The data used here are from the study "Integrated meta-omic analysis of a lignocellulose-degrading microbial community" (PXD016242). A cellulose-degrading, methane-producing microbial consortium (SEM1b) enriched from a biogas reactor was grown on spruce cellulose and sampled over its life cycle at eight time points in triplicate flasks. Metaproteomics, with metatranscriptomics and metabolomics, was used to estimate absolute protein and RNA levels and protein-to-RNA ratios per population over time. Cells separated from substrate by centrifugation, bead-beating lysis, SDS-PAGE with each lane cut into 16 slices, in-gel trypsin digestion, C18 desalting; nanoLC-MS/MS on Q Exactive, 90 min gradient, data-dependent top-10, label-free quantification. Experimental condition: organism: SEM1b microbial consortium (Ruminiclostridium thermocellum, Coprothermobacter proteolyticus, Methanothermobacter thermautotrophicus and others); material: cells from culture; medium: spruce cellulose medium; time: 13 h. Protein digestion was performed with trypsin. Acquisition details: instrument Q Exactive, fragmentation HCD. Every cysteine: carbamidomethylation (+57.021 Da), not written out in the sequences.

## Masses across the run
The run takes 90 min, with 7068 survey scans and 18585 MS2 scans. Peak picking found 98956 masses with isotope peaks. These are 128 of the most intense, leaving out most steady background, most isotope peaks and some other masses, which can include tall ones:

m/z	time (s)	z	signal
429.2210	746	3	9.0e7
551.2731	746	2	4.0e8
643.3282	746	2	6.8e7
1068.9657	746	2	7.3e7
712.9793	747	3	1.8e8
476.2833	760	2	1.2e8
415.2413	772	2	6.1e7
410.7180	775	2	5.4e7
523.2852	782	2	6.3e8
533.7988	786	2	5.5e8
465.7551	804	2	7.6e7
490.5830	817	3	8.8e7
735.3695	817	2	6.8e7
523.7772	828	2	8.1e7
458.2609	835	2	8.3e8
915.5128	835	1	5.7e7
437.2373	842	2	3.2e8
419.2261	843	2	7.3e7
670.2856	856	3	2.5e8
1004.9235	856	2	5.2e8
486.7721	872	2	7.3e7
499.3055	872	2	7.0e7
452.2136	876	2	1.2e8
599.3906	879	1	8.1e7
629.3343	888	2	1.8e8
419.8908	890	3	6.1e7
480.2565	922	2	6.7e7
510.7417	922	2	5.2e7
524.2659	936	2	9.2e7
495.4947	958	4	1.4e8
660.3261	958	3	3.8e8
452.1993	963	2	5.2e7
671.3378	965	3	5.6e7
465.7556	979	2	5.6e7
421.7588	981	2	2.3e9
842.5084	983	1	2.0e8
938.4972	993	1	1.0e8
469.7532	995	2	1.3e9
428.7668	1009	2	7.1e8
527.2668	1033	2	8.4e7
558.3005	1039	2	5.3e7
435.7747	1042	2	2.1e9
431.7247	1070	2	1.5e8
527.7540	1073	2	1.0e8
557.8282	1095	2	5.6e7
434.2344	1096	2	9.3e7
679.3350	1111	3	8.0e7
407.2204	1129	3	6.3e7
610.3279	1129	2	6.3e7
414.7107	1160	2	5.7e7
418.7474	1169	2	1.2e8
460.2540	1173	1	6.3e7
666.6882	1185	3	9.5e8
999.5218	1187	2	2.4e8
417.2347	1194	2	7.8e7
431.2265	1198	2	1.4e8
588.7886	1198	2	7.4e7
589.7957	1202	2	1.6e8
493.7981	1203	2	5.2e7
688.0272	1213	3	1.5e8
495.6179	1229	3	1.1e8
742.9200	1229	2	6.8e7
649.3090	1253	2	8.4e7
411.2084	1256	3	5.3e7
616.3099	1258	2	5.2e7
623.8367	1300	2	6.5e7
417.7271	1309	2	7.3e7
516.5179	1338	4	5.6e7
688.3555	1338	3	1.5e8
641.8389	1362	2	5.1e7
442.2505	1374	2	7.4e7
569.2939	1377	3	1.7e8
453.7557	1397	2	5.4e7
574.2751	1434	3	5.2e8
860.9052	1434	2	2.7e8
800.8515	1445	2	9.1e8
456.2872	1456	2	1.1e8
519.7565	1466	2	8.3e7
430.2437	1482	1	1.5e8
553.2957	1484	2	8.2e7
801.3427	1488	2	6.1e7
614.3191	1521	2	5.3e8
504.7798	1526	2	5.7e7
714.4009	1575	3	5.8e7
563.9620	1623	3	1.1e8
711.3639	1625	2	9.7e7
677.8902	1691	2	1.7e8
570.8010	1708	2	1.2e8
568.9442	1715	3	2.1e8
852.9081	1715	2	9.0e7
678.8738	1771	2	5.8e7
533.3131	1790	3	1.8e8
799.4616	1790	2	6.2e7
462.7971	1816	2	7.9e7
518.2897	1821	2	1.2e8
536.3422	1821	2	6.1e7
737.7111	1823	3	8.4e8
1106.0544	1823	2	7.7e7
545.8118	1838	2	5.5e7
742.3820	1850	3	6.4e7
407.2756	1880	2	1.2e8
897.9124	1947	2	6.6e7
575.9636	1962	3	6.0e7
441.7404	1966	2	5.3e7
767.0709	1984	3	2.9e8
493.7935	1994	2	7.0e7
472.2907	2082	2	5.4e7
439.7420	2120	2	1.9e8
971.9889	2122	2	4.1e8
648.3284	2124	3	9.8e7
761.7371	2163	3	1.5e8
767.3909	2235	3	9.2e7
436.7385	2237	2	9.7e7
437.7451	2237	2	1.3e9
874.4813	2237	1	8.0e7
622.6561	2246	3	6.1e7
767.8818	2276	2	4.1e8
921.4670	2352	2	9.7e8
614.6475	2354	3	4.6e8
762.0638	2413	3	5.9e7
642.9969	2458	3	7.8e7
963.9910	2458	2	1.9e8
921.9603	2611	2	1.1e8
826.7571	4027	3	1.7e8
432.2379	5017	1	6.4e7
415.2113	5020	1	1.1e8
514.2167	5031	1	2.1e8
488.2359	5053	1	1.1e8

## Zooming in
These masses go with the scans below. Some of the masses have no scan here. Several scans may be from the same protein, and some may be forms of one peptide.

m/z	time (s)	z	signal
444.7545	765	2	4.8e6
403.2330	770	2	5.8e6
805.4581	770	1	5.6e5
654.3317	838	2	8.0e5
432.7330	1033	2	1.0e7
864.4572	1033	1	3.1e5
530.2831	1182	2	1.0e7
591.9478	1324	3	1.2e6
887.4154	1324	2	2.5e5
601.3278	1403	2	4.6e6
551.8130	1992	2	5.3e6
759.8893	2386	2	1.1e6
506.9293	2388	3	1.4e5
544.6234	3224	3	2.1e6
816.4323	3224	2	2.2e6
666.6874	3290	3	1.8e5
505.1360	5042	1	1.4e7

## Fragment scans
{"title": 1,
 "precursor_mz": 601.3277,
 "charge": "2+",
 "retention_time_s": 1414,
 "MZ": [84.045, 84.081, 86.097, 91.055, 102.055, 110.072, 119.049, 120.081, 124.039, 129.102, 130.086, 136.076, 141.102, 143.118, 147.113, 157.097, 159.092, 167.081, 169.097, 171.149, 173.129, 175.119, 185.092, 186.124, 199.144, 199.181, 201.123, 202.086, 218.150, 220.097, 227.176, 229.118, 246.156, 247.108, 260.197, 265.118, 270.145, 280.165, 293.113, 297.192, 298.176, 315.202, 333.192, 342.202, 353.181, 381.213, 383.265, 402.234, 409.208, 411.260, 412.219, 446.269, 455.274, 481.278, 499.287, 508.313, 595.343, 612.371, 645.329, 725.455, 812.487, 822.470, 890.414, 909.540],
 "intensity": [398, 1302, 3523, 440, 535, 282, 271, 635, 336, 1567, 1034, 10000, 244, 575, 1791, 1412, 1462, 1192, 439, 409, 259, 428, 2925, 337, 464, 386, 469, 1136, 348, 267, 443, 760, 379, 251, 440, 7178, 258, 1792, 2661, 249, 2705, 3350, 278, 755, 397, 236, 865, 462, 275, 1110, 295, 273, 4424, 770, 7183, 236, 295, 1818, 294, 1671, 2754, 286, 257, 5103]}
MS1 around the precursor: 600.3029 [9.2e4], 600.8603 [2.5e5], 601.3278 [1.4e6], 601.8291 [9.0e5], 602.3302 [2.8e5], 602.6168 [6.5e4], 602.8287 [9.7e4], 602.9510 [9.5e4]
Top candidate: YEPSLLPSPAK
Posterior probability: 0.99
From: Binding-protein-dependent transport systems inner membrane component (Cthe_2803, A3DJ73, Acetivibrio thermocellus)
Peak annotations: 84.045 (Imm-E-H2O) | 84.081 (Imm-K-NH3) | 86.097 (Imm-L/I) | 102.055 (Imm-E) | 129.102 (y(1)-H2O+) | 130.086 (y(1)-NH3+) | 136.076 (Imm-Y) | 141.102 (int(PA-CO)) | 147.113 (y(1)+) | 157.097 (int(PS-CO)) | 167.081 (int(PS-H2O)) | 169.097 (int(PA)) | 185.092 (int(PS)) | 199.181 (int(LL-CO)) | 201.123 (y(2)-NH3+) | 218.150 (y(2)+) | 227.176 (int(LL)) | 265.118 (a(2)+) | 293.113 (b(2)+) | 297.192 (y(3)-H2O+) | 298.176 (y(3)-NH3+) | 315.202 (y(3)+) | 353.181 (int(PSPA)) | 402.234 (y(4)+) | 411.260 (int(PSLL)) | 446.269 (y(9)-H2O++) | 455.274 (y(9)++) | 481.278 (y(5)-H2O+) | 499.287 (y(5)+) | 508.313 (int(PSLLP)) | 595.343 (y(6)-NH3+) | 612.371 (y(6)+) | 725.455 (y(7)+) | 812.487 (y(8)+) | 909.540 (y(9)+)

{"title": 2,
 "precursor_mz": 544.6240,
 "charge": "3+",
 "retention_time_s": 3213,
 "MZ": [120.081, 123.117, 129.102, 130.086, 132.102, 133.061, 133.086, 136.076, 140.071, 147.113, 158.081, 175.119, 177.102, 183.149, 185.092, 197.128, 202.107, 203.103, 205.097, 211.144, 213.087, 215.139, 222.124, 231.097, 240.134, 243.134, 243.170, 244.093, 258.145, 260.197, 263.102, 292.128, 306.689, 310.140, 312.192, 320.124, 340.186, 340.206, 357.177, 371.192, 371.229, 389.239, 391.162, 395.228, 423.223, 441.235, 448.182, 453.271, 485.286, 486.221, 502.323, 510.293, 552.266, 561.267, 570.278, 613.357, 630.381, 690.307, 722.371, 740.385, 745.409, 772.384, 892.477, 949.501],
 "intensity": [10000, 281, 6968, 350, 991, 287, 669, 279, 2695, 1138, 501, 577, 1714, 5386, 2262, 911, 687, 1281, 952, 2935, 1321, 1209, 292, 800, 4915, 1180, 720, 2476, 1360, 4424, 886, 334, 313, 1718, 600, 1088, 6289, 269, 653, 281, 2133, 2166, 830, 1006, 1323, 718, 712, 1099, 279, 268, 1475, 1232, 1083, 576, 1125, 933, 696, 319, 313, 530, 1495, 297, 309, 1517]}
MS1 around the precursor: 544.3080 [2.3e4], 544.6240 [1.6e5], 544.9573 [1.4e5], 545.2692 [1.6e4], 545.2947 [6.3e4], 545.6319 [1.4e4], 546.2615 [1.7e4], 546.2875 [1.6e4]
Top candidate: ETPIELGFDQIEKI
Posterior probability: 0.99
From: Transcription termination/antitermination protein NusG (nusG, F4LRE8, Tepidanaerobacter acetatoxydans)
Peak annotations: 120.081 (Imm-F) | 132.102 (y(1)+) | 203.103 (a(2)+) | 213.087 (b(2)-H2O+) | 231.097 (b(2)+) | 243.170 (y(2)-NH3+) | 260.197 (y(2)+) | 306.689 (y(5)-H2O++) | 310.140 (b(3)-H2O+) | 312.192 (int(TPI)) | 320.124 (int(GFD)) | 340.186 (int(PIE)) | 357.177 (int(DQI)) | 371.192 (int(QIE)) | 371.229 (y(3)-H2O+) | 389.239 (y(3)+) | 391.162 (int(FDQ)) | 423.223 (b(4)-H2O+) | 441.235 (b(4)+) | 448.182 (int(GFDQ)) | 453.271 (int(PIEL)) | 486.221 (int(DQIE)) | 502.323 (y(4)+) | 510.293 (int(PIELG)) | 552.266 (b(5)-H2O+) | 570.278 (b(5)+) | 613.357 (y(5)-NH3+) | 630.381 (y(5)+) | 722.371 (b(7)-H2O+) | 740.385 (b(7)+) | 745.409 (y(6)+) | 892.477 (y(7)+) | 949.501 (y(8)+)

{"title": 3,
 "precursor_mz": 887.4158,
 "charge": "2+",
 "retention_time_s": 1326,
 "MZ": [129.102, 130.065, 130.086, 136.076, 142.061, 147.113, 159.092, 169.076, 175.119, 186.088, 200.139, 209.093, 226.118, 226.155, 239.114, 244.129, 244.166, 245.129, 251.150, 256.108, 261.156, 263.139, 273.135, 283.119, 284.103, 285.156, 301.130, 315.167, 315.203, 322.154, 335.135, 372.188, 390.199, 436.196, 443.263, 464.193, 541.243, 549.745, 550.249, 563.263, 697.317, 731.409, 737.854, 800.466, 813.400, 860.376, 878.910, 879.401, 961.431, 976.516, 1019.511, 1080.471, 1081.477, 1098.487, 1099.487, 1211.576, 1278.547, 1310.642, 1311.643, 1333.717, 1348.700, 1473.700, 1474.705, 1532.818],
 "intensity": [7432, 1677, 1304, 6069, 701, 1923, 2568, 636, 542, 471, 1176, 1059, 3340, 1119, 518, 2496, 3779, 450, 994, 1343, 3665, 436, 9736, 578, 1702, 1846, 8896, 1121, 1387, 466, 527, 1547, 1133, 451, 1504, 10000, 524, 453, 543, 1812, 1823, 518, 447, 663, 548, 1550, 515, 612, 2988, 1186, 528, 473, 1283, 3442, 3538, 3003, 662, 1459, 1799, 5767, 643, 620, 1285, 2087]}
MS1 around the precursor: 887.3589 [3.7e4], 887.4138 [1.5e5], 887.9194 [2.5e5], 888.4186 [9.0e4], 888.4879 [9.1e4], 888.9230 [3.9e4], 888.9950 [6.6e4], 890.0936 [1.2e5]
Top candidate: NWYVIHTYSGYENK
Posterior probability: 0.99
From: Transcription termination/antitermination protein NusG (nusG, F4LRE8, Tepidanaerobacter acetatoxydans)
Peak annotations: 129.102 (y(1)-H2O+) | 130.086 (y(1)-NH3+) | 136.076 (Imm-Y) | 147.113 (y(1)+) | 159.092 (Imm-W) | 239.114 (int(HT)) | 244.129 (y(2)-NH3+) | 251.150 (int(IH)) | 261.156 (y(2)+) | 263.139 (int(YV)) | 273.135 (a(2)+) | 283.119 (b(2)-H2O+) | 284.103 (b(2)-NH3+) | 301.130 (b(2)+) | 372.188 (y(3)-H2O+) | 390.199 (y(3)+) | 436.196 (a(3)+) | 464.193 (b(3)+) | 549.745 (y(9)++) | 550.249 (y(9)++ isotope) | 563.263 (b(4)+) | 697.317 (y(6)+) | 813.400 (b(6)+) | 860.376 (y(7)+) | 878.910 (precursor-NH3++) | 961.431 (y(8)+) | 1080.471 (y(9)-H2O+) | 1098.487 (y(9)+) | 1099.487 (y(9)+ isotope) | 1211.576 (y(10)+) | 1310.642 (y(11)+) | 1311.643 (y(11)+ isotope) | 1473.700 (y(12)+)

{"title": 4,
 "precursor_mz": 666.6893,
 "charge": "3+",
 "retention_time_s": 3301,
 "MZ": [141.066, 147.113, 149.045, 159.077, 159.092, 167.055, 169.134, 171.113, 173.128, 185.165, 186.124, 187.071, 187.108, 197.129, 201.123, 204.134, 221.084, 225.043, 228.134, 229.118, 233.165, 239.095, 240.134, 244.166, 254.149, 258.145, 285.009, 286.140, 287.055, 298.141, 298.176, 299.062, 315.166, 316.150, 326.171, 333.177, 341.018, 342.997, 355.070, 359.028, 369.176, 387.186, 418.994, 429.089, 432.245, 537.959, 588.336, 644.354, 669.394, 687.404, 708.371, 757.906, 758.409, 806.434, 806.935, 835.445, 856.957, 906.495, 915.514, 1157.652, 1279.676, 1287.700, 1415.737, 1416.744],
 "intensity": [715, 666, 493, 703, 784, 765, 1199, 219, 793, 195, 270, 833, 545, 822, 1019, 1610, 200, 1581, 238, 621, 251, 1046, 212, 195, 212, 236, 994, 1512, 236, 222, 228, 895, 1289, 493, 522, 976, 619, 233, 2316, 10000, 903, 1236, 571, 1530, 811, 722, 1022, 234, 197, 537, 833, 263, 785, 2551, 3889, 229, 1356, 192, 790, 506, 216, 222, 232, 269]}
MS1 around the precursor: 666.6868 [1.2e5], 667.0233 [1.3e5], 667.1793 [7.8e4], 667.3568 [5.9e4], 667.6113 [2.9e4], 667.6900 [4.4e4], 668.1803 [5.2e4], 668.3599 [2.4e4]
Top candidate: no peptide assigned

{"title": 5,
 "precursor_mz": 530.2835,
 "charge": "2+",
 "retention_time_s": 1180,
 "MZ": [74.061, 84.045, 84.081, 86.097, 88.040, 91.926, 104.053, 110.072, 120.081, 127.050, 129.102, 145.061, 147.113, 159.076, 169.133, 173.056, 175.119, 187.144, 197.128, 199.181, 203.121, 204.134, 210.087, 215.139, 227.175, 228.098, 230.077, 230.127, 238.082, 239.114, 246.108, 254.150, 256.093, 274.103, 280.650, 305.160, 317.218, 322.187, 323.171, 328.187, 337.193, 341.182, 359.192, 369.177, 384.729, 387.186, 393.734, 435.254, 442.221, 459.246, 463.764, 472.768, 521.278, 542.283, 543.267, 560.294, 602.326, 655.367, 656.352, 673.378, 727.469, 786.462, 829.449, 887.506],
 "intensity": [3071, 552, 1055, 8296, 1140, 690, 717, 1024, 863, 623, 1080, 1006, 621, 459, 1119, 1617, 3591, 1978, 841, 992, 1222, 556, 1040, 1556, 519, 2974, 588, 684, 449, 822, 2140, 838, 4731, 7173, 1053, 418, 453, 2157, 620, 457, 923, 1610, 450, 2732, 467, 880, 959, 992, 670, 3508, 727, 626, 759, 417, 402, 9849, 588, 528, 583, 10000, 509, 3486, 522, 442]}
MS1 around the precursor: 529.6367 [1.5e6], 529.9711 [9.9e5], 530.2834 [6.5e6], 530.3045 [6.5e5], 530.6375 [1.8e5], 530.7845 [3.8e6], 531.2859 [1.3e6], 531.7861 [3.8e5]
Top candidate: DGTLLTHFR
Posterior probability: 0.99
From: Binding-protein-dependent transport systems inner membrane component (Cthe_2803, A3DJ73, Acetivibrio thermocellus)
Peak annotations: 74.061 (Imm-T) | 86.097 (Imm-L/I) | 88.040 (a(1)+) | 110.072 (Imm-H) | 120.081 (Imm-F) | 145.061 (a(2)+) | 159.076 (int(GT)) | 173.056 (b(2)+) | 175.119 (y(1)+) | 187.144 (int(TL-CO)) | 197.128 (int(TL-H2O)) | 199.181 (int(LL-CO)) | 215.139 (int(TL)) | 227.175 (int(LL)) | 239.114 (int(TH)) | 246.108 (a(3)+) | 256.093 (b(3)-H2O+) | 274.103 (b(3)+) | 280.650 (y(4)++) | 305.160 (y(2)-NH3+) | 322.187 (y(2)+) | 328.187 (y(5)-H2O++) | 337.193 (y(5)++) | 359.192 (a(4)+) | 369.177 (b(4)-H2O+) | 384.729 (y(6)-H2O++) | 387.186 (b(4)+) | 393.734 (y(6)++) | 435.254 (y(7)-H2O++) | 442.221 (y(3)-NH3+) | 459.246 (y(3)+) | 463.764 (y(8)-H2O++) | 472.768 (y(8)++) | 521.278 (precursor-H2O++) | 542.283 (y(4)-H2O+) | 543.267 (y(4)-NH3+) | 560.294 (y(4)+) | 655.367 (y(5)-H2O+) | 656.352 (y(5)-NH3+) | 673.378 (y(5)+) | 786.462 (y(6)+) | 887.506 (y(7)+)

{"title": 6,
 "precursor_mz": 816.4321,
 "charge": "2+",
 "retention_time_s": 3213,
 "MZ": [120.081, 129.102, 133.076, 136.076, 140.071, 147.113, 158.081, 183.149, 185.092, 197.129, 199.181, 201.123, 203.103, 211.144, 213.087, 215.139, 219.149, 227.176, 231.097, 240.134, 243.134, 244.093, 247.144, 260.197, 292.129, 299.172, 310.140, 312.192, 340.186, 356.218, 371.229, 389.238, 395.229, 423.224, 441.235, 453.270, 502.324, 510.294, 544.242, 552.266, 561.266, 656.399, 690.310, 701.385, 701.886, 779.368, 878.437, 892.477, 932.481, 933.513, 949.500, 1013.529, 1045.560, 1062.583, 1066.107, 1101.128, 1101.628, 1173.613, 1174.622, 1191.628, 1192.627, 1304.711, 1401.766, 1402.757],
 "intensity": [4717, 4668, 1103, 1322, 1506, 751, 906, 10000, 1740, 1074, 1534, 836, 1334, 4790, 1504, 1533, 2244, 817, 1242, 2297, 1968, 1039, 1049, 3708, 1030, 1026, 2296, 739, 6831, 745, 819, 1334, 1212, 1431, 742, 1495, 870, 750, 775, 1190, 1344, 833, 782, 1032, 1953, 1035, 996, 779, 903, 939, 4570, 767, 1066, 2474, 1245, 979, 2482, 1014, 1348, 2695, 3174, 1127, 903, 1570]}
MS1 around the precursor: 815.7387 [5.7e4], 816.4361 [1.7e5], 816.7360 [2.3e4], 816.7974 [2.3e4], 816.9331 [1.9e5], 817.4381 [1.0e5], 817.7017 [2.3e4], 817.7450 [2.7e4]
Same neutral mass as scan 2, at another charge and at about the same time. Recurring here: scan 2's b(2)+, b(4)+, y(2)+, y(3)+, y(4)+, y(7)+ and y(8)+.
Top candidate: ETPIELGFDQIEKI
Posterior probability: 0.99
From: Transcription termination/antitermination protein NusG (nusG, F4LRE8, Tepidanaerobacter acetatoxydans)
Peak annotations: 120.081 (Imm-F) | 203.103 (a(2)+) | 213.087 (b(2)-H2O+) | 231.097 (b(2)+) | 260.197 (y(2)+) | 310.140 (b(3)-H2O+) | 312.192 (int(TPI)) | 340.186 (int(PIE)) | 356.218 (int(IEL)) | 371.229 (y(3)-H2O+) | 389.238 (y(3)+) | 423.224 (b(4)-H2O+) | 441.235 (b(4)+) | 453.270 (int(PIEL)) | 502.324 (y(4)+) | 510.294 (int(PIELG)) | 552.266 (b(5)-H2O+) | 701.385 (y(12)++) | 892.477 (y(7)+) | 932.481 (y(8)-NH3+) | 949.500 (y(8)+) | 1045.560 (y(9)-NH3+) | 1062.583 (y(9)+) | 1173.613 (y(10)-H2O+) | 1174.622 (y(10)-H2O+ isotope) | 1191.628 (y(10)+) | 1192.627 (y(10)+ isotope) | 1304.711 (y(11)+) | 1401.766 (y(12)+)

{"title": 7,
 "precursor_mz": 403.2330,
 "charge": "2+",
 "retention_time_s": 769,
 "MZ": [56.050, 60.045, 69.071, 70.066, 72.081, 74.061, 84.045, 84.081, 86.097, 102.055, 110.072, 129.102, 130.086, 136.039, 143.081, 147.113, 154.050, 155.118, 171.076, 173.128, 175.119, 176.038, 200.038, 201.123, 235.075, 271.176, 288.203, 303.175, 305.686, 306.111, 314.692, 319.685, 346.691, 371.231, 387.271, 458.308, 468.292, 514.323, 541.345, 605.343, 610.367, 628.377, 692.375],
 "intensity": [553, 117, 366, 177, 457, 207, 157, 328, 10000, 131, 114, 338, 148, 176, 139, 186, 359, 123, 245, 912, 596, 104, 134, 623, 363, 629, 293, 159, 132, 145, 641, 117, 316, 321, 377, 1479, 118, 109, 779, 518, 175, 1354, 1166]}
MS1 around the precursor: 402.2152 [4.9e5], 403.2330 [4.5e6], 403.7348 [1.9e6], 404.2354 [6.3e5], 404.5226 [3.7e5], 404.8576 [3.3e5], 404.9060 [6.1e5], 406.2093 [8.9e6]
Top candidate: ISM[Oxidation]AVIR
Posterior probability: 0.95
From: Redox-sensing transcriptional repressor Rex (rex, A3DGE0, Acetivibrio thermocellus)
Peak annotations: 60.045 (Imm-S) | 72.081 (Imm-V) | 86.097 (Imm-L/I) | 173.128 (a(2)+) | 175.119 (y(1)+) | 201.123 (b(2)+) | 235.075 (int(SM[Oxidation])) | 271.176 (y(2)-NH3+) | 288.203 (y(2)+) | 303.175 (y(5)++) | 306.111 (int(SM[Oxidation]A)) | 314.692 (y(6)-CH4SO++) | 346.691 (y(6)++) | 387.271 (y(3)+) | 458.308 (y(4)+) | 541.345 (y(5)-CH4SO+) | 605.343 (y(5)+) | 628.377 (y(6)-CH4SO+) | 692.375 (y(6)+)

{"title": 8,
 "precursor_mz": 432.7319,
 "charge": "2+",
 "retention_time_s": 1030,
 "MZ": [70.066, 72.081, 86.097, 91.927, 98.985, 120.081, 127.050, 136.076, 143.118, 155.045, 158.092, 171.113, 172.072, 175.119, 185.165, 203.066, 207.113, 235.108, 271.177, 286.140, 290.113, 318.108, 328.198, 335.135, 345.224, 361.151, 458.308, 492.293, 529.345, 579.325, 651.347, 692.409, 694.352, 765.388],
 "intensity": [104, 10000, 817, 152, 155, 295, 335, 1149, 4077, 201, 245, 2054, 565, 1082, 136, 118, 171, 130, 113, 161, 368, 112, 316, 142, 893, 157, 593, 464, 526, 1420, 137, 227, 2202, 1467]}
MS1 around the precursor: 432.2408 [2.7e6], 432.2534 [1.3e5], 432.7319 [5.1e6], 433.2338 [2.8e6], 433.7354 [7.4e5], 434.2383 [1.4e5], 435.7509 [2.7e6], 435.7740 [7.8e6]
Top candidate: VADSFGIR
Posterior probability: 0.99
From: Binding-protein-dependent transport systems inner membrane component (Cthe_2803, A3DJ73, Acetivibrio thermocellus)
Peak annotations: 72.081 (Imm-V) | 86.097 (Imm-L/I) | 120.081 (Imm-F) | 143.118 (a(2)+) | 158.092 (y(1)-NH3+) | 171.113 (b(2)+) | 175.119 (y(1)+) | 203.066 (int(DS)) | 207.113 (int(SF-CO)) | 235.108 (int(SF)) | 271.177 (y(2)-NH3+) | 286.140 (b(3)+) | 328.198 (y(3)-NH3+) | 345.224 (y(3)+) | 492.293 (y(4)+) | 579.325 (y(5)+) | 694.352 (y(6)+) | 765.388 (y(7)+)
Apparently also in the isolation window: GNYALGIR (2+), giving 172.072 (b(2)+) | 335.135 (b(3)+) | 458.308 (y(4)+) | 529.345 (y(5)+) | 692.409 (y(6)+)

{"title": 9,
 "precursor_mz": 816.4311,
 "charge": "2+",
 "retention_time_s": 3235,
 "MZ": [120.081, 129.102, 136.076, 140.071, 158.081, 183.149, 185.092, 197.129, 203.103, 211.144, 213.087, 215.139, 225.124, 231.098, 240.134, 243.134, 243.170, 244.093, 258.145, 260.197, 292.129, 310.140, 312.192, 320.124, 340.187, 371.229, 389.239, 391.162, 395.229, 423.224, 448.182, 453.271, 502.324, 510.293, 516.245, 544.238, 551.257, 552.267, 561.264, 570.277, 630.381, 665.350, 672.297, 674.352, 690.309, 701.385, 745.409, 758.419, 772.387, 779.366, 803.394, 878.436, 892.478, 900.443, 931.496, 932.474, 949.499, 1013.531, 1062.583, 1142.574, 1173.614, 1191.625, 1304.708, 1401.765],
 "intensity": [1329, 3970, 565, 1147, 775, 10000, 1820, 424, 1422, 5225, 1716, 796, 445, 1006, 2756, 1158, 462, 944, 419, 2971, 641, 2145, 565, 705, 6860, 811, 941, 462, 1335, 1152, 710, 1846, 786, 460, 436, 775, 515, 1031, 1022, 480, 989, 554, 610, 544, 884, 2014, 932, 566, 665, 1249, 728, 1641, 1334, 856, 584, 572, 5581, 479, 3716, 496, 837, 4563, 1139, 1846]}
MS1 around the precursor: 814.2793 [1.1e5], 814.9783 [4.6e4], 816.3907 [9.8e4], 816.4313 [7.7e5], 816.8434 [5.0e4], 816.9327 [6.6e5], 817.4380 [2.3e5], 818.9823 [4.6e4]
The same precursor as scan 6 and at about the same time. Shared peaks include scan 6's y(4)+, y(7)+, y(8)+, y(9)+, y(10)+, y(11)+, y(12)+ and y(12)++.
Top candidate: ETPIELGFDQIEKI
Posterior probability: 0.99
From: Transcription termination/antitermination protein NusG (nusG, F4LRE8, Tepidanaerobacter acetatoxydans)
Peak annotations: 120.081 (Imm-F) | 183.149 (int(PI-CO)) | 203.103 (a(2)+) | 211.144 (int(PI)) | 213.087 (b(2)-H2O+) | 215.139 (int(IE-CO)) | 225.124 (int(IE-H2O)) | 231.098 (b(2)+) | 240.134 (int(EK-H2O)) | 243.134 (int(IE)) | 243.170 (y(2)-NH3+) | 244.093 (int(DQ)) | 258.145 (int(EK)) | 260.197 (y(2)+) | 310.140 (b(3)-H2O+) | 312.192 (int(TPI)) | 320.124 (int(GFD)) | 340.187 (int(PIE)) | 371.229 (y(3)-H2O+) | 389.239 (y(3)+) | 391.162 (int(FDQ)) | 423.224 (b(4)-H2O+) | 448.182 (int(GFDQ)) | 453.271 (int(PIEL)) | 502.324 (y(4)+) | 510.293 (int(PIELG)) | 552.267 (b(5)-H2O+) | 570.277 (b(5)+) | 630.381 (y(5)+) | 665.350 (b(6)-H2O+) | 701.385 (y(12)++) | 745.409 (y(6)+) | 892.478 (y(7)+) | 931.496 (y(8)-H2O+) | 932.474 (y(8)-NH3+) | 949.499 (y(8)+) | 1062.583 (y(9)+) | 1173.614 (y(10)-H2O+) | 1191.625 (y(10)+) | 1304.708 (y(11)+) | 1401.765 (y(12)+)

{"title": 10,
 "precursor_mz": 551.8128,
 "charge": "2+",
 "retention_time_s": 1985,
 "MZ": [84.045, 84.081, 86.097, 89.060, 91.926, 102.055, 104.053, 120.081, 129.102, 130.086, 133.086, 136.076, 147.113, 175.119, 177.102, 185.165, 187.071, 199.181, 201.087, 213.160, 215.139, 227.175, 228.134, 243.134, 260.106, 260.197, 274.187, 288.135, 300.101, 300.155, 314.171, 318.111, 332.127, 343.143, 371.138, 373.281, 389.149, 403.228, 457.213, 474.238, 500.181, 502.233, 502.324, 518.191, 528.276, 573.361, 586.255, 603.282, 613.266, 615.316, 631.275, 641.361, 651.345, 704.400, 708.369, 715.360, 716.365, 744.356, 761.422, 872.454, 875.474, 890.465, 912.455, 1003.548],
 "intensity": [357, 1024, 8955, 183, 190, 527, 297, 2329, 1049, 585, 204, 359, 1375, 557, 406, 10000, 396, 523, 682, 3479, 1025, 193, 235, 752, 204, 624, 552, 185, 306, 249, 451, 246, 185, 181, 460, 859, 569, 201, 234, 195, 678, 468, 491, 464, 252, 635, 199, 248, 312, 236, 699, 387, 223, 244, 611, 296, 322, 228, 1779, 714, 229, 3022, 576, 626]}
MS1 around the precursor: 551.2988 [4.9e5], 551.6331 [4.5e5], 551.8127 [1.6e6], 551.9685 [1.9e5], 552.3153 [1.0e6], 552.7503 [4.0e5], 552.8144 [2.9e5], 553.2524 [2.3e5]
Top candidate: VLEGMAELIK
Posterior probability: 0.99
From: Binding-protein-dependent transport systems inner membrane component (Cthe_2803, A3DJ73, Acetivibrio thermocellus)
Peak annotations: 84.045 (Imm-E-H2O) | 84.081 (Imm-K-NH3) | 86.097 (Imm-L/I) | 102.055 (Imm-E) | 104.053 (Imm-M) | 129.102 (y(1)-H2O+) | 130.086 (y(1)-NH3+) | 147.113 (y(1)+) | 185.165 (a(2)+) | 187.071 (int(EG)) | 199.181 (int(LI-CO)) | 201.087 (int(AE)) | 213.160 (b(2)+) | 215.139 (int(LE-CO)) | 227.175 (int(LI)) | 243.134 (int(LE)) | 260.106 (int(GMA)) | 260.197 (y(2)+) | 300.101 (int(EGM-H2O)) | 300.155 (int(LEG)) | 314.171 (int(AEL)) | 318.111 (int(EGM)) | 332.127 (int(MAE)) | 373.281 (y(3)+) | 389.149 (int(EGMA)) | 502.324 (y(4)+) | 573.361 (y(5)+) | 704.400 (y(6)+) | 761.422 (y(7)+) | 872.454 (y(8)-H2O+) | 890.465 (y(8)+) | 1003.548 (y(9)+)
Apparently also in the isolation window: GDKVQLVGFGTFEVR (3+), giving 175.119 (y(1)+) | 274.187 (y(2)+) | 403.228 (y(3)+) | 528.276 (b(5)+) | 641.361 (b(6)+) | 651.345 (y(5)+) | 708.369 (y(6)+) | 912.455 (y(8)+)

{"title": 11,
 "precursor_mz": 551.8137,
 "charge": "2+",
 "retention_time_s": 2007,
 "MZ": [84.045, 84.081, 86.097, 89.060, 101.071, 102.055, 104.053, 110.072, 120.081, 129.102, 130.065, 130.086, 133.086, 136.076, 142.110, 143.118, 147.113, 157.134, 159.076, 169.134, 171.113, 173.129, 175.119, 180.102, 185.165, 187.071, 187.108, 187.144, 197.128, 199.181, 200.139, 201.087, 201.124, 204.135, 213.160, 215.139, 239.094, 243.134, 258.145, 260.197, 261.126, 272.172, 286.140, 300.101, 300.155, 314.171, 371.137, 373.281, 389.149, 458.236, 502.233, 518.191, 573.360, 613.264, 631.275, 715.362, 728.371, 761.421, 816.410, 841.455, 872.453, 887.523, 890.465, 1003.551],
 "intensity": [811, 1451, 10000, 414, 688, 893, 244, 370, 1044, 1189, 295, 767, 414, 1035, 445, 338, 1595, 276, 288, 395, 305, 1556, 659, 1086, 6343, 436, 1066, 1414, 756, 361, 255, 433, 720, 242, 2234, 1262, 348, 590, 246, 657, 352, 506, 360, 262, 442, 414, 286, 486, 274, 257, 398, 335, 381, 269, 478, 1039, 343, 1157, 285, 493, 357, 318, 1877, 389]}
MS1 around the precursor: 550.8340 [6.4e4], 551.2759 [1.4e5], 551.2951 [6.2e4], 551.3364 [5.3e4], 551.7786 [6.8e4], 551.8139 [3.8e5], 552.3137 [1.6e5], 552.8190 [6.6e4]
Same precursor as scan 10 and at about the same time. Recurring here: that scan's b(2)+, y(1)+, y(2)+, y(3)+, y(5)+, y(7)+, y(8)+ and y(9)+.
Top candidate: VLEGMAELIK
Posterior probability: 0.99
From: Binding-protein-dependent transport systems inner membrane component (Cthe_2803, A3DJ73, Acetivibrio thermocellus)
Peak annotations: 84.045 (Imm-E-H2O) | 84.081 (Imm-K-NH3) | 86.097 (Imm-L/I) | 102.055 (Imm-E) | 104.053 (Imm-M) | 129.102 (y(1)-H2O+) | 130.086 (y(1)-NH3+) | 147.113 (y(1)+) | 159.076 (int(EG-CO)) | 185.165 (a(2)+) | 187.071 (int(EG)) | 201.087 (int(AE)) | 213.160 (b(2)+) | 215.139 (int(LE-CO)) | 243.134 (int(LE)) | 260.197 (y(2)+) | 300.155 (int(LEG)) | 314.171 (int(AEL)) | 373.281 (y(3)+) | 389.149 (int(EGMA)) | 573.360 (y(5)+) | 761.421 (y(7)+) | 872.453 (y(8)-H2O+) | 890.465 (y(8)+) | 1003.551 (y(9)+)

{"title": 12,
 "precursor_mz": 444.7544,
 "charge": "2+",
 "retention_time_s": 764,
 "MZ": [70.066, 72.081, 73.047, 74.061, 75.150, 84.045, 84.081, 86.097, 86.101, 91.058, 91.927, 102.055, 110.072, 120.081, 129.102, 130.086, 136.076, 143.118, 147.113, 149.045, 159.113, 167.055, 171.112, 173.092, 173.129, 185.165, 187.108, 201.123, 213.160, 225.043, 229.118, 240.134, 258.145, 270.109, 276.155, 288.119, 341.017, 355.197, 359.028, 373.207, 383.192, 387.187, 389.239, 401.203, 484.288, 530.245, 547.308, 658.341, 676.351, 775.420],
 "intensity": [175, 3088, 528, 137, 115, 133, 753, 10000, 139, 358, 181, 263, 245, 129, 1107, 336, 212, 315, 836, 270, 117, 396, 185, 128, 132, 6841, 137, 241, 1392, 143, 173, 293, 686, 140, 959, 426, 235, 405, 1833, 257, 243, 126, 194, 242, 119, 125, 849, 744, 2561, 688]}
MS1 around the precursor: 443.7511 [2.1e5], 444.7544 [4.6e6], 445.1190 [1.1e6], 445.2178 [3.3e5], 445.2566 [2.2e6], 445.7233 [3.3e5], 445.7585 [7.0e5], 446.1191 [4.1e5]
Top candidate: LVETGIEK
Posterior probability: 0.95
From: Binding-protein-dependent transport systems inner membrane component (Cthe_2803, A3DJ73, Acetivibrio thermocellus)
Peak annotations: 72.081 (Imm-V) | 74.061 (Imm-T) | 84.045 (Imm-E-H2O) | 84.081 (Imm-K-NH3) | 86.097 (Imm-L/I) | 102.055 (Imm-E) | 129.102 (y(1)-H2O+) | 130.086 (y(1)-NH3+) | 143.118 (int(GI-CO)) | 147.113 (y(1)+) | 171.112 (int(GI)) | 185.165 (a(2)+) | 201.123 (int(VE-CO)) | 213.160 (b(2)+) | 229.118 (int(VE)) | 258.145 (y(2)-H2O+) | 270.109 (int(ETG-H2O)) | 276.155 (y(2)+) | 288.119 (int(ETG)) | 387.187 (int(VETG)) | 389.239 (y(3)+) | 401.203 (int(ETGI)) | 547.308 (y(5)+) | 658.341 (y(6)-H2O+) | 676.351 (y(6)+) | 775.420 (y(7)+)

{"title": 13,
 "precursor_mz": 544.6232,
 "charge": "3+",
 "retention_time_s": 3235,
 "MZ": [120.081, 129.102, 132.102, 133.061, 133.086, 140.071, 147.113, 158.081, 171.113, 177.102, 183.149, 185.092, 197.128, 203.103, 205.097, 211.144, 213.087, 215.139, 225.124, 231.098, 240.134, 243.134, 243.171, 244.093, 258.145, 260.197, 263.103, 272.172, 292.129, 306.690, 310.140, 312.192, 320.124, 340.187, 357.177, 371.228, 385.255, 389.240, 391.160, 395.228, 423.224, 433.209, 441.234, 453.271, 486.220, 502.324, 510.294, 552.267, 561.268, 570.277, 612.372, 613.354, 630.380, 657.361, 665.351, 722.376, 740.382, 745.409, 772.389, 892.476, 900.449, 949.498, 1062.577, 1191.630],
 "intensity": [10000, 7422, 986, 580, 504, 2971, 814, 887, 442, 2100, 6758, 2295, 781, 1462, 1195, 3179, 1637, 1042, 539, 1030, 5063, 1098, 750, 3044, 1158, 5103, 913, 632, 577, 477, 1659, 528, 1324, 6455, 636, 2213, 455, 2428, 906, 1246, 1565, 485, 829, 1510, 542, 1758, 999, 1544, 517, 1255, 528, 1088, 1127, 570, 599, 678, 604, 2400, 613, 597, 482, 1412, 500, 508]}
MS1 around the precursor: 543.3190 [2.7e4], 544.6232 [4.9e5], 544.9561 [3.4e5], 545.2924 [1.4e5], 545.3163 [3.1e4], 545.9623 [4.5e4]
The same neutral mass as scan 9, at another charge and at about the same time. The peaks in common include that scan's y(3)+, y(4)+, y(5)+, y(6)+, y(7)+, y(8)+, y(9)+ and y(10)+.
Top candidate: ETPIELGFDQIEKI
Posterior probability: 0.99
From: Transcription termination/antitermination protein NusG (nusG, F4LRE8, Tepidanaerobacter acetatoxydans)
Peak annotations: 120.081 (Imm-F) | 132.102 (y(1)+) | 171.113 (int(LG)) | 177.102 (int(GF-CO)) | 183.149 (int(PI-CO)) | 203.103 (a(2)+) | 205.097 (int(GF)) | 211.144 (int(PI)) | 213.087 (b(2)-H2O+) | 215.139 (int(IE-CO)) | 225.124 (int(IE-H2O)) | 231.098 (b(2)+) | 240.134 (int(EK-H2O)) | 243.134 (int(IE)) | 243.171 (y(2)-NH3+) | 244.093 (int(DQ)) | 258.145 (int(EK)) | 260.197 (y(2)+) | 263.103 (int(FD)) | 306.690 (y(5)-H2O++) | 310.140 (b(3)-H2O+) | 312.192 (int(TPI)) | 320.124 (int(GFD)) | 340.187 (int(PIE)) | 357.177 (int(DQI)) | 371.228 (y(3)-H2O+) | 389.240 (y(3)+) | 391.160 (int(FDQ)) | 423.224 (b(4)-H2O+) | 433.209 (int(LGFD)) | 441.234 (b(4)+) | 453.271 (int(PIEL)) | 486.220 (int(DQIE)) | 502.324 (y(4)+) | 510.294 (int(PIELG)) | 552.267 (b(5)-H2O+) | 570.277 (b(5)+) | 612.372 (y(5)-H2O+) | 613.354 (y(5)-NH3+) | 630.380 (y(5)+) | 657.361 (int(PIELGF)) | 665.351 (b(6)-H2O+) | 722.376 (b(7)-H2O+) | 740.382 (b(7)+) | 745.409 (y(6)+) | 892.476 (y(7)+) | 949.498 (y(8)+) | 1062.577 (y(9)+) | 1191.630 (y(10)+)

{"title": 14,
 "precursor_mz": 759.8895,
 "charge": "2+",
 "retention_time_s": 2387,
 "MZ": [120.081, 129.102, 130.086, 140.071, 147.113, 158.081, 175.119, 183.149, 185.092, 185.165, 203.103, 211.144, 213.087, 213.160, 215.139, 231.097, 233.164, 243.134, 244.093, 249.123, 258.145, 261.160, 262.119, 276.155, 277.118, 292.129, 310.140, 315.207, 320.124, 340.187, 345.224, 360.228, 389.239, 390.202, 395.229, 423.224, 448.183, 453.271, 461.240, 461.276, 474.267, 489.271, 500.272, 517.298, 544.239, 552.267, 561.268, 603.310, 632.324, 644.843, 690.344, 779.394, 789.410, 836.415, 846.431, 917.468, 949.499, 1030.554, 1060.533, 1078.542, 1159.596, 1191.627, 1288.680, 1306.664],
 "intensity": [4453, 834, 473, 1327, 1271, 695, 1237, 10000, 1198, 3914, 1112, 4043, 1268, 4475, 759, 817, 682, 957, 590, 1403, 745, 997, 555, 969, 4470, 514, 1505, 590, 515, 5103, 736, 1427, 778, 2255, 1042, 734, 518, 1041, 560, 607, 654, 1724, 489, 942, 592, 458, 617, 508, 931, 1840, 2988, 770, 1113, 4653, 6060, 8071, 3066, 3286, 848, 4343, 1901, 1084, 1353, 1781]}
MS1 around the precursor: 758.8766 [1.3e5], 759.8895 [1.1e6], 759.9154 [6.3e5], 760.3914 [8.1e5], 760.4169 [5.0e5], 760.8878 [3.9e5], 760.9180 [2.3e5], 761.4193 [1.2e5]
Relative to scan 9, the neutral mass is about 113.08 Da lighter. Recurring here: that scan's b(2)+. Shifted by that mass: that scan's y(2)+ to 147.113 (y(1)+ here), y(3)+ to 276.155 (y(2)+ here), y(4)+ to 389.239 (y(3)+ here), y(5)+ to 517.298 (y(4)+ here), y(6)+ to 632.324 (y(5)+ here).
Top candidate: ETPIELGFDQIEK
Posterior probability: 0.99
From: Transcription termination/antitermination protein NusG (nusG, F4LRE8, Tepidanaerobacter acetatoxydans)
Peak annotations: 120.081 (Imm-F) | 129.102 (y(1)-H2O+) | 130.086 (y(1)-NH3+) | 147.113 (y(1)+) | 203.103 (a(2)+) | 213.087 (b(2)-H2O+) | 231.097 (b(2)+) | 258.145 (y(2)-H2O+) | 276.155 (y(2)+) | 310.140 (b(3)-H2O+) | 320.124 (int(GFD)) | 340.187 (int(PIE)) | 389.239 (y(3)+) | 390.202 (y(6)++) | 423.224 (b(4)-H2O+) | 448.183 (int(GFDQ)) | 453.271 (int(PIEL)) | 500.272 (y(4)-NH3+) | 517.298 (y(4)+) | 552.267 (b(5)-H2O+) | 632.324 (y(5)+) | 644.843 (y(11)++) | 779.394 (y(6)+) | 836.415 (y(7)+) | 949.499 (y(8)+) | 1060.533 (y(9)-H2O+) | 1078.542 (y(9)+) | 1191.627 (y(10)+) | 1288.680 (y(11)+)

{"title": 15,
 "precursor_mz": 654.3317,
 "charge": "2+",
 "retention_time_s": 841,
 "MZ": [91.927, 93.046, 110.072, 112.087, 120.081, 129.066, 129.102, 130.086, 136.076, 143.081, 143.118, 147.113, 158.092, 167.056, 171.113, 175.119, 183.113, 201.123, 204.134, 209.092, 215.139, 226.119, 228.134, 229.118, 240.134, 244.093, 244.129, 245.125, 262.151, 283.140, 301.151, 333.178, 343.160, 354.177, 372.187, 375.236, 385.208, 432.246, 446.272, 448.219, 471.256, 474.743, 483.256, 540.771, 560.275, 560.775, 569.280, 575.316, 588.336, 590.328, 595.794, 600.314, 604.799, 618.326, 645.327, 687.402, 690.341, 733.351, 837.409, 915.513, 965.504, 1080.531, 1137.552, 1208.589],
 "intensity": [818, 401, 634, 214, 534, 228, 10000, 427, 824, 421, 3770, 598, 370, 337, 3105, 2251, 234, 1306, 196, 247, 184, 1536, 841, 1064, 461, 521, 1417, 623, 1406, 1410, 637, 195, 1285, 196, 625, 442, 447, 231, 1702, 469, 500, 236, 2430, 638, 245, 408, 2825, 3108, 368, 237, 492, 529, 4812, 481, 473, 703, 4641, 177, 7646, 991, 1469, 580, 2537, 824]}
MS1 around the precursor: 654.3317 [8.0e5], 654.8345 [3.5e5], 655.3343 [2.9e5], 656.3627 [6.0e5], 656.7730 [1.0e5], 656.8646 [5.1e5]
Top candidate: VAGDKFDEAISR
Posterior probability: 0.99
From: Cell shape-determining protein MreB (mreB, A3DIP0, Acetivibrio thermocellus)
Peak annotations: 112.087 (Imm-R-NH3) | 120.081 (Imm-F) | 129.066 (int(AG)) | 143.118 (a(2)+) | 158.092 (y(1)-NH3+) | 171.113 (b(2)+) | 175.119 (y(1)+) | 183.113 (int(IS-H2O)) | 201.123 (int(IS)) | 228.134 (b(3)+) | 244.093 (int(AGD)) | 244.129 (int(DK)) | 245.125 (y(2)-NH3+) | 262.151 (y(2)+) | 301.151 (b(6)-NH3++) | 343.160 (b(4)+) | 372.187 (int(AGDK)) | 375.236 (y(3)+) | 446.272 (y(4)+) | 448.219 (int(GDKF)) | 471.256 (b(5)+) | 474.743 (y(8)-NH3++) | 483.256 (y(8)++) | 540.771 (y(9)++) | 560.275 (y(10)-H2O++) | 569.280 (y(10)++) | 575.316 (y(5)+) | 590.328 (a(6)+) | 595.794 (y(11)-H2O++) | 600.314 (b(6)-H2O+) | 604.799 (y(11)++) | 618.326 (b(6)+) | 645.327 (precursor-H2O++) | 690.341 (y(6)+) | 733.351 (b(7)+) | 837.409 (y(7)+) | 965.504 (y(8)+) | 1080.531 (y(9)+) | 1137.552 (y(10)+) | 1208.589 (y(11)+)

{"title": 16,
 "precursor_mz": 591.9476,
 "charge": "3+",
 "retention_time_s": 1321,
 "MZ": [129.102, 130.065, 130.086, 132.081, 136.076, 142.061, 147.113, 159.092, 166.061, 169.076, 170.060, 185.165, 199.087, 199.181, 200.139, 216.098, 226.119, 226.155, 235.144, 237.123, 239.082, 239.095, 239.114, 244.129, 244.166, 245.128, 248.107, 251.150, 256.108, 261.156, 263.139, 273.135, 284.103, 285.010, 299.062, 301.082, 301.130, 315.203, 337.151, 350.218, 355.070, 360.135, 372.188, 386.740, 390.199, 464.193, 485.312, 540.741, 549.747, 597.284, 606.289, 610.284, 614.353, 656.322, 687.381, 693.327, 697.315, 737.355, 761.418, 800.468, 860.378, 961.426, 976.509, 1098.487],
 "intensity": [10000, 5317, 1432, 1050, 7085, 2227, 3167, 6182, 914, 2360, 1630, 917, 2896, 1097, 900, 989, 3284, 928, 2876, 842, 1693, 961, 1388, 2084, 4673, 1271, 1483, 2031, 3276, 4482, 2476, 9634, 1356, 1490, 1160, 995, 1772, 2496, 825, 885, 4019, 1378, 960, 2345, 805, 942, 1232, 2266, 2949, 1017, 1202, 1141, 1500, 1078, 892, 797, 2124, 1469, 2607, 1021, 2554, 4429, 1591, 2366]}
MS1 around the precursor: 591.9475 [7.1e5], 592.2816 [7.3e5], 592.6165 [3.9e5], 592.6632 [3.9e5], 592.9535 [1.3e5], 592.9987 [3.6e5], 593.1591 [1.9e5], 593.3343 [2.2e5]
The same neutral mass as scan 3, at another charge and at about the same time. Shared peaks include that scan's y(1)+, y(2)+, y(3)+, y(6)+, y(7)+, y(8)+, y(9)+ and y(9)++.
Top candidate: NWYVIHTYSGYENK
Posterior probability: 0.99
From: Transcription termination/antitermination protein NusG (nusG, F4LRE8, Tepidanaerobacter acetatoxydans)
Peak annotations: 129.102 (y(1)-H2O+) | 130.086 (y(1)-NH3+) | 136.076 (Imm-Y) | 147.113 (y(1)+) | 159.092 (Imm-W) | 235.144 (int(YV-CO)) | 239.114 (int(HT)) | 244.129 (y(2)-NH3+) | 251.150 (int(IH)) | 261.156 (y(2)+) | 263.139 (int(YV)) | 273.135 (a(2)+) | 284.103 (b(2)-NH3+) | 301.130 (b(2)+) | 350.218 (int(VIH)) | 372.188 (y(3)-H2O+) | 390.199 (y(3)+) | 464.193 (b(3)+) | 540.741 (y(9)-H2O++) | 549.747 (y(9)++) | 597.284 (y(10)-H2O++) | 606.289 (y(10)++) | 610.284 (y(5)+) | 697.315 (y(6)+) | 737.355 (y(12)++) | 860.378 (y(7)+) | 961.426 (y(8)+) | 1098.487 (y(9)+)

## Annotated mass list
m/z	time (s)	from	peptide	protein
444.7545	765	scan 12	LVETGIEK	Binding-protein-dependent transport systems inner membrane component (A3DJ73)
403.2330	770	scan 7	ISM[Oxidation]AVIR	rex
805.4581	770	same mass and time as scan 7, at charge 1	ISM[Oxidation]AVIR	rex
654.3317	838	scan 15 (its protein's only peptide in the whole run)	VAGDKFDEAISR	mreB (rests on one peptide)
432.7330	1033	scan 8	VADSFGIR	Binding-protein-dependent transport systems inner membrane component (A3DJ73)
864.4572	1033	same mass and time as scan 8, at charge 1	VADSFGIR	Binding-protein-dependent transport systems inner membrane component (A3DJ73)
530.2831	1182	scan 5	DGTLLTHFR	Binding-protein-dependent transport systems inner membrane component (A3DJ73)
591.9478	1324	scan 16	NWYVIHTYSGYENK	nusG
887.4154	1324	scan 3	NWYVIHTYSGYENK	nusG
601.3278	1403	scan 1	YEPSLLPSPAK	Binding-protein-dependent transport systems inner membrane component (A3DJ73)
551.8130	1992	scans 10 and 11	VLEGMAELIK	Binding-protein-dependent transport systems inner membrane component (A3DJ73)
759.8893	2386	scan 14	ETPIELGFDQIEK	nusG
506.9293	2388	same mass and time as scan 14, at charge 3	ETPIELGFDQIEK	nusG
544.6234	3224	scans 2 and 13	ETPIELGFDQIEKI	nusG
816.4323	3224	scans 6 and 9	ETPIELGFDQIEKI	nusG
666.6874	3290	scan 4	unlabelled	-
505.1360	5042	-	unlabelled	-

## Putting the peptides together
- Scans 1, 5, 8, 10, 11 and 12: 5 peptides of Binding-protein-dependent transport systems inner membrane component (Cthe_2803, A3DJ73, Acetivibrio thermocellus). These scans cover residues 32-61, 155-162 and 242-249 of its 259 residues.
- Scans 2, 3, 6, 9, 13, 14 and 16: 3 peptides of Transcription termination/antitermination protein NusG (nusG, F4LRE8, Tepidanaerobacter acetatoxydans). These scans cover residues 4-17 and 161-174 of its 174 residues.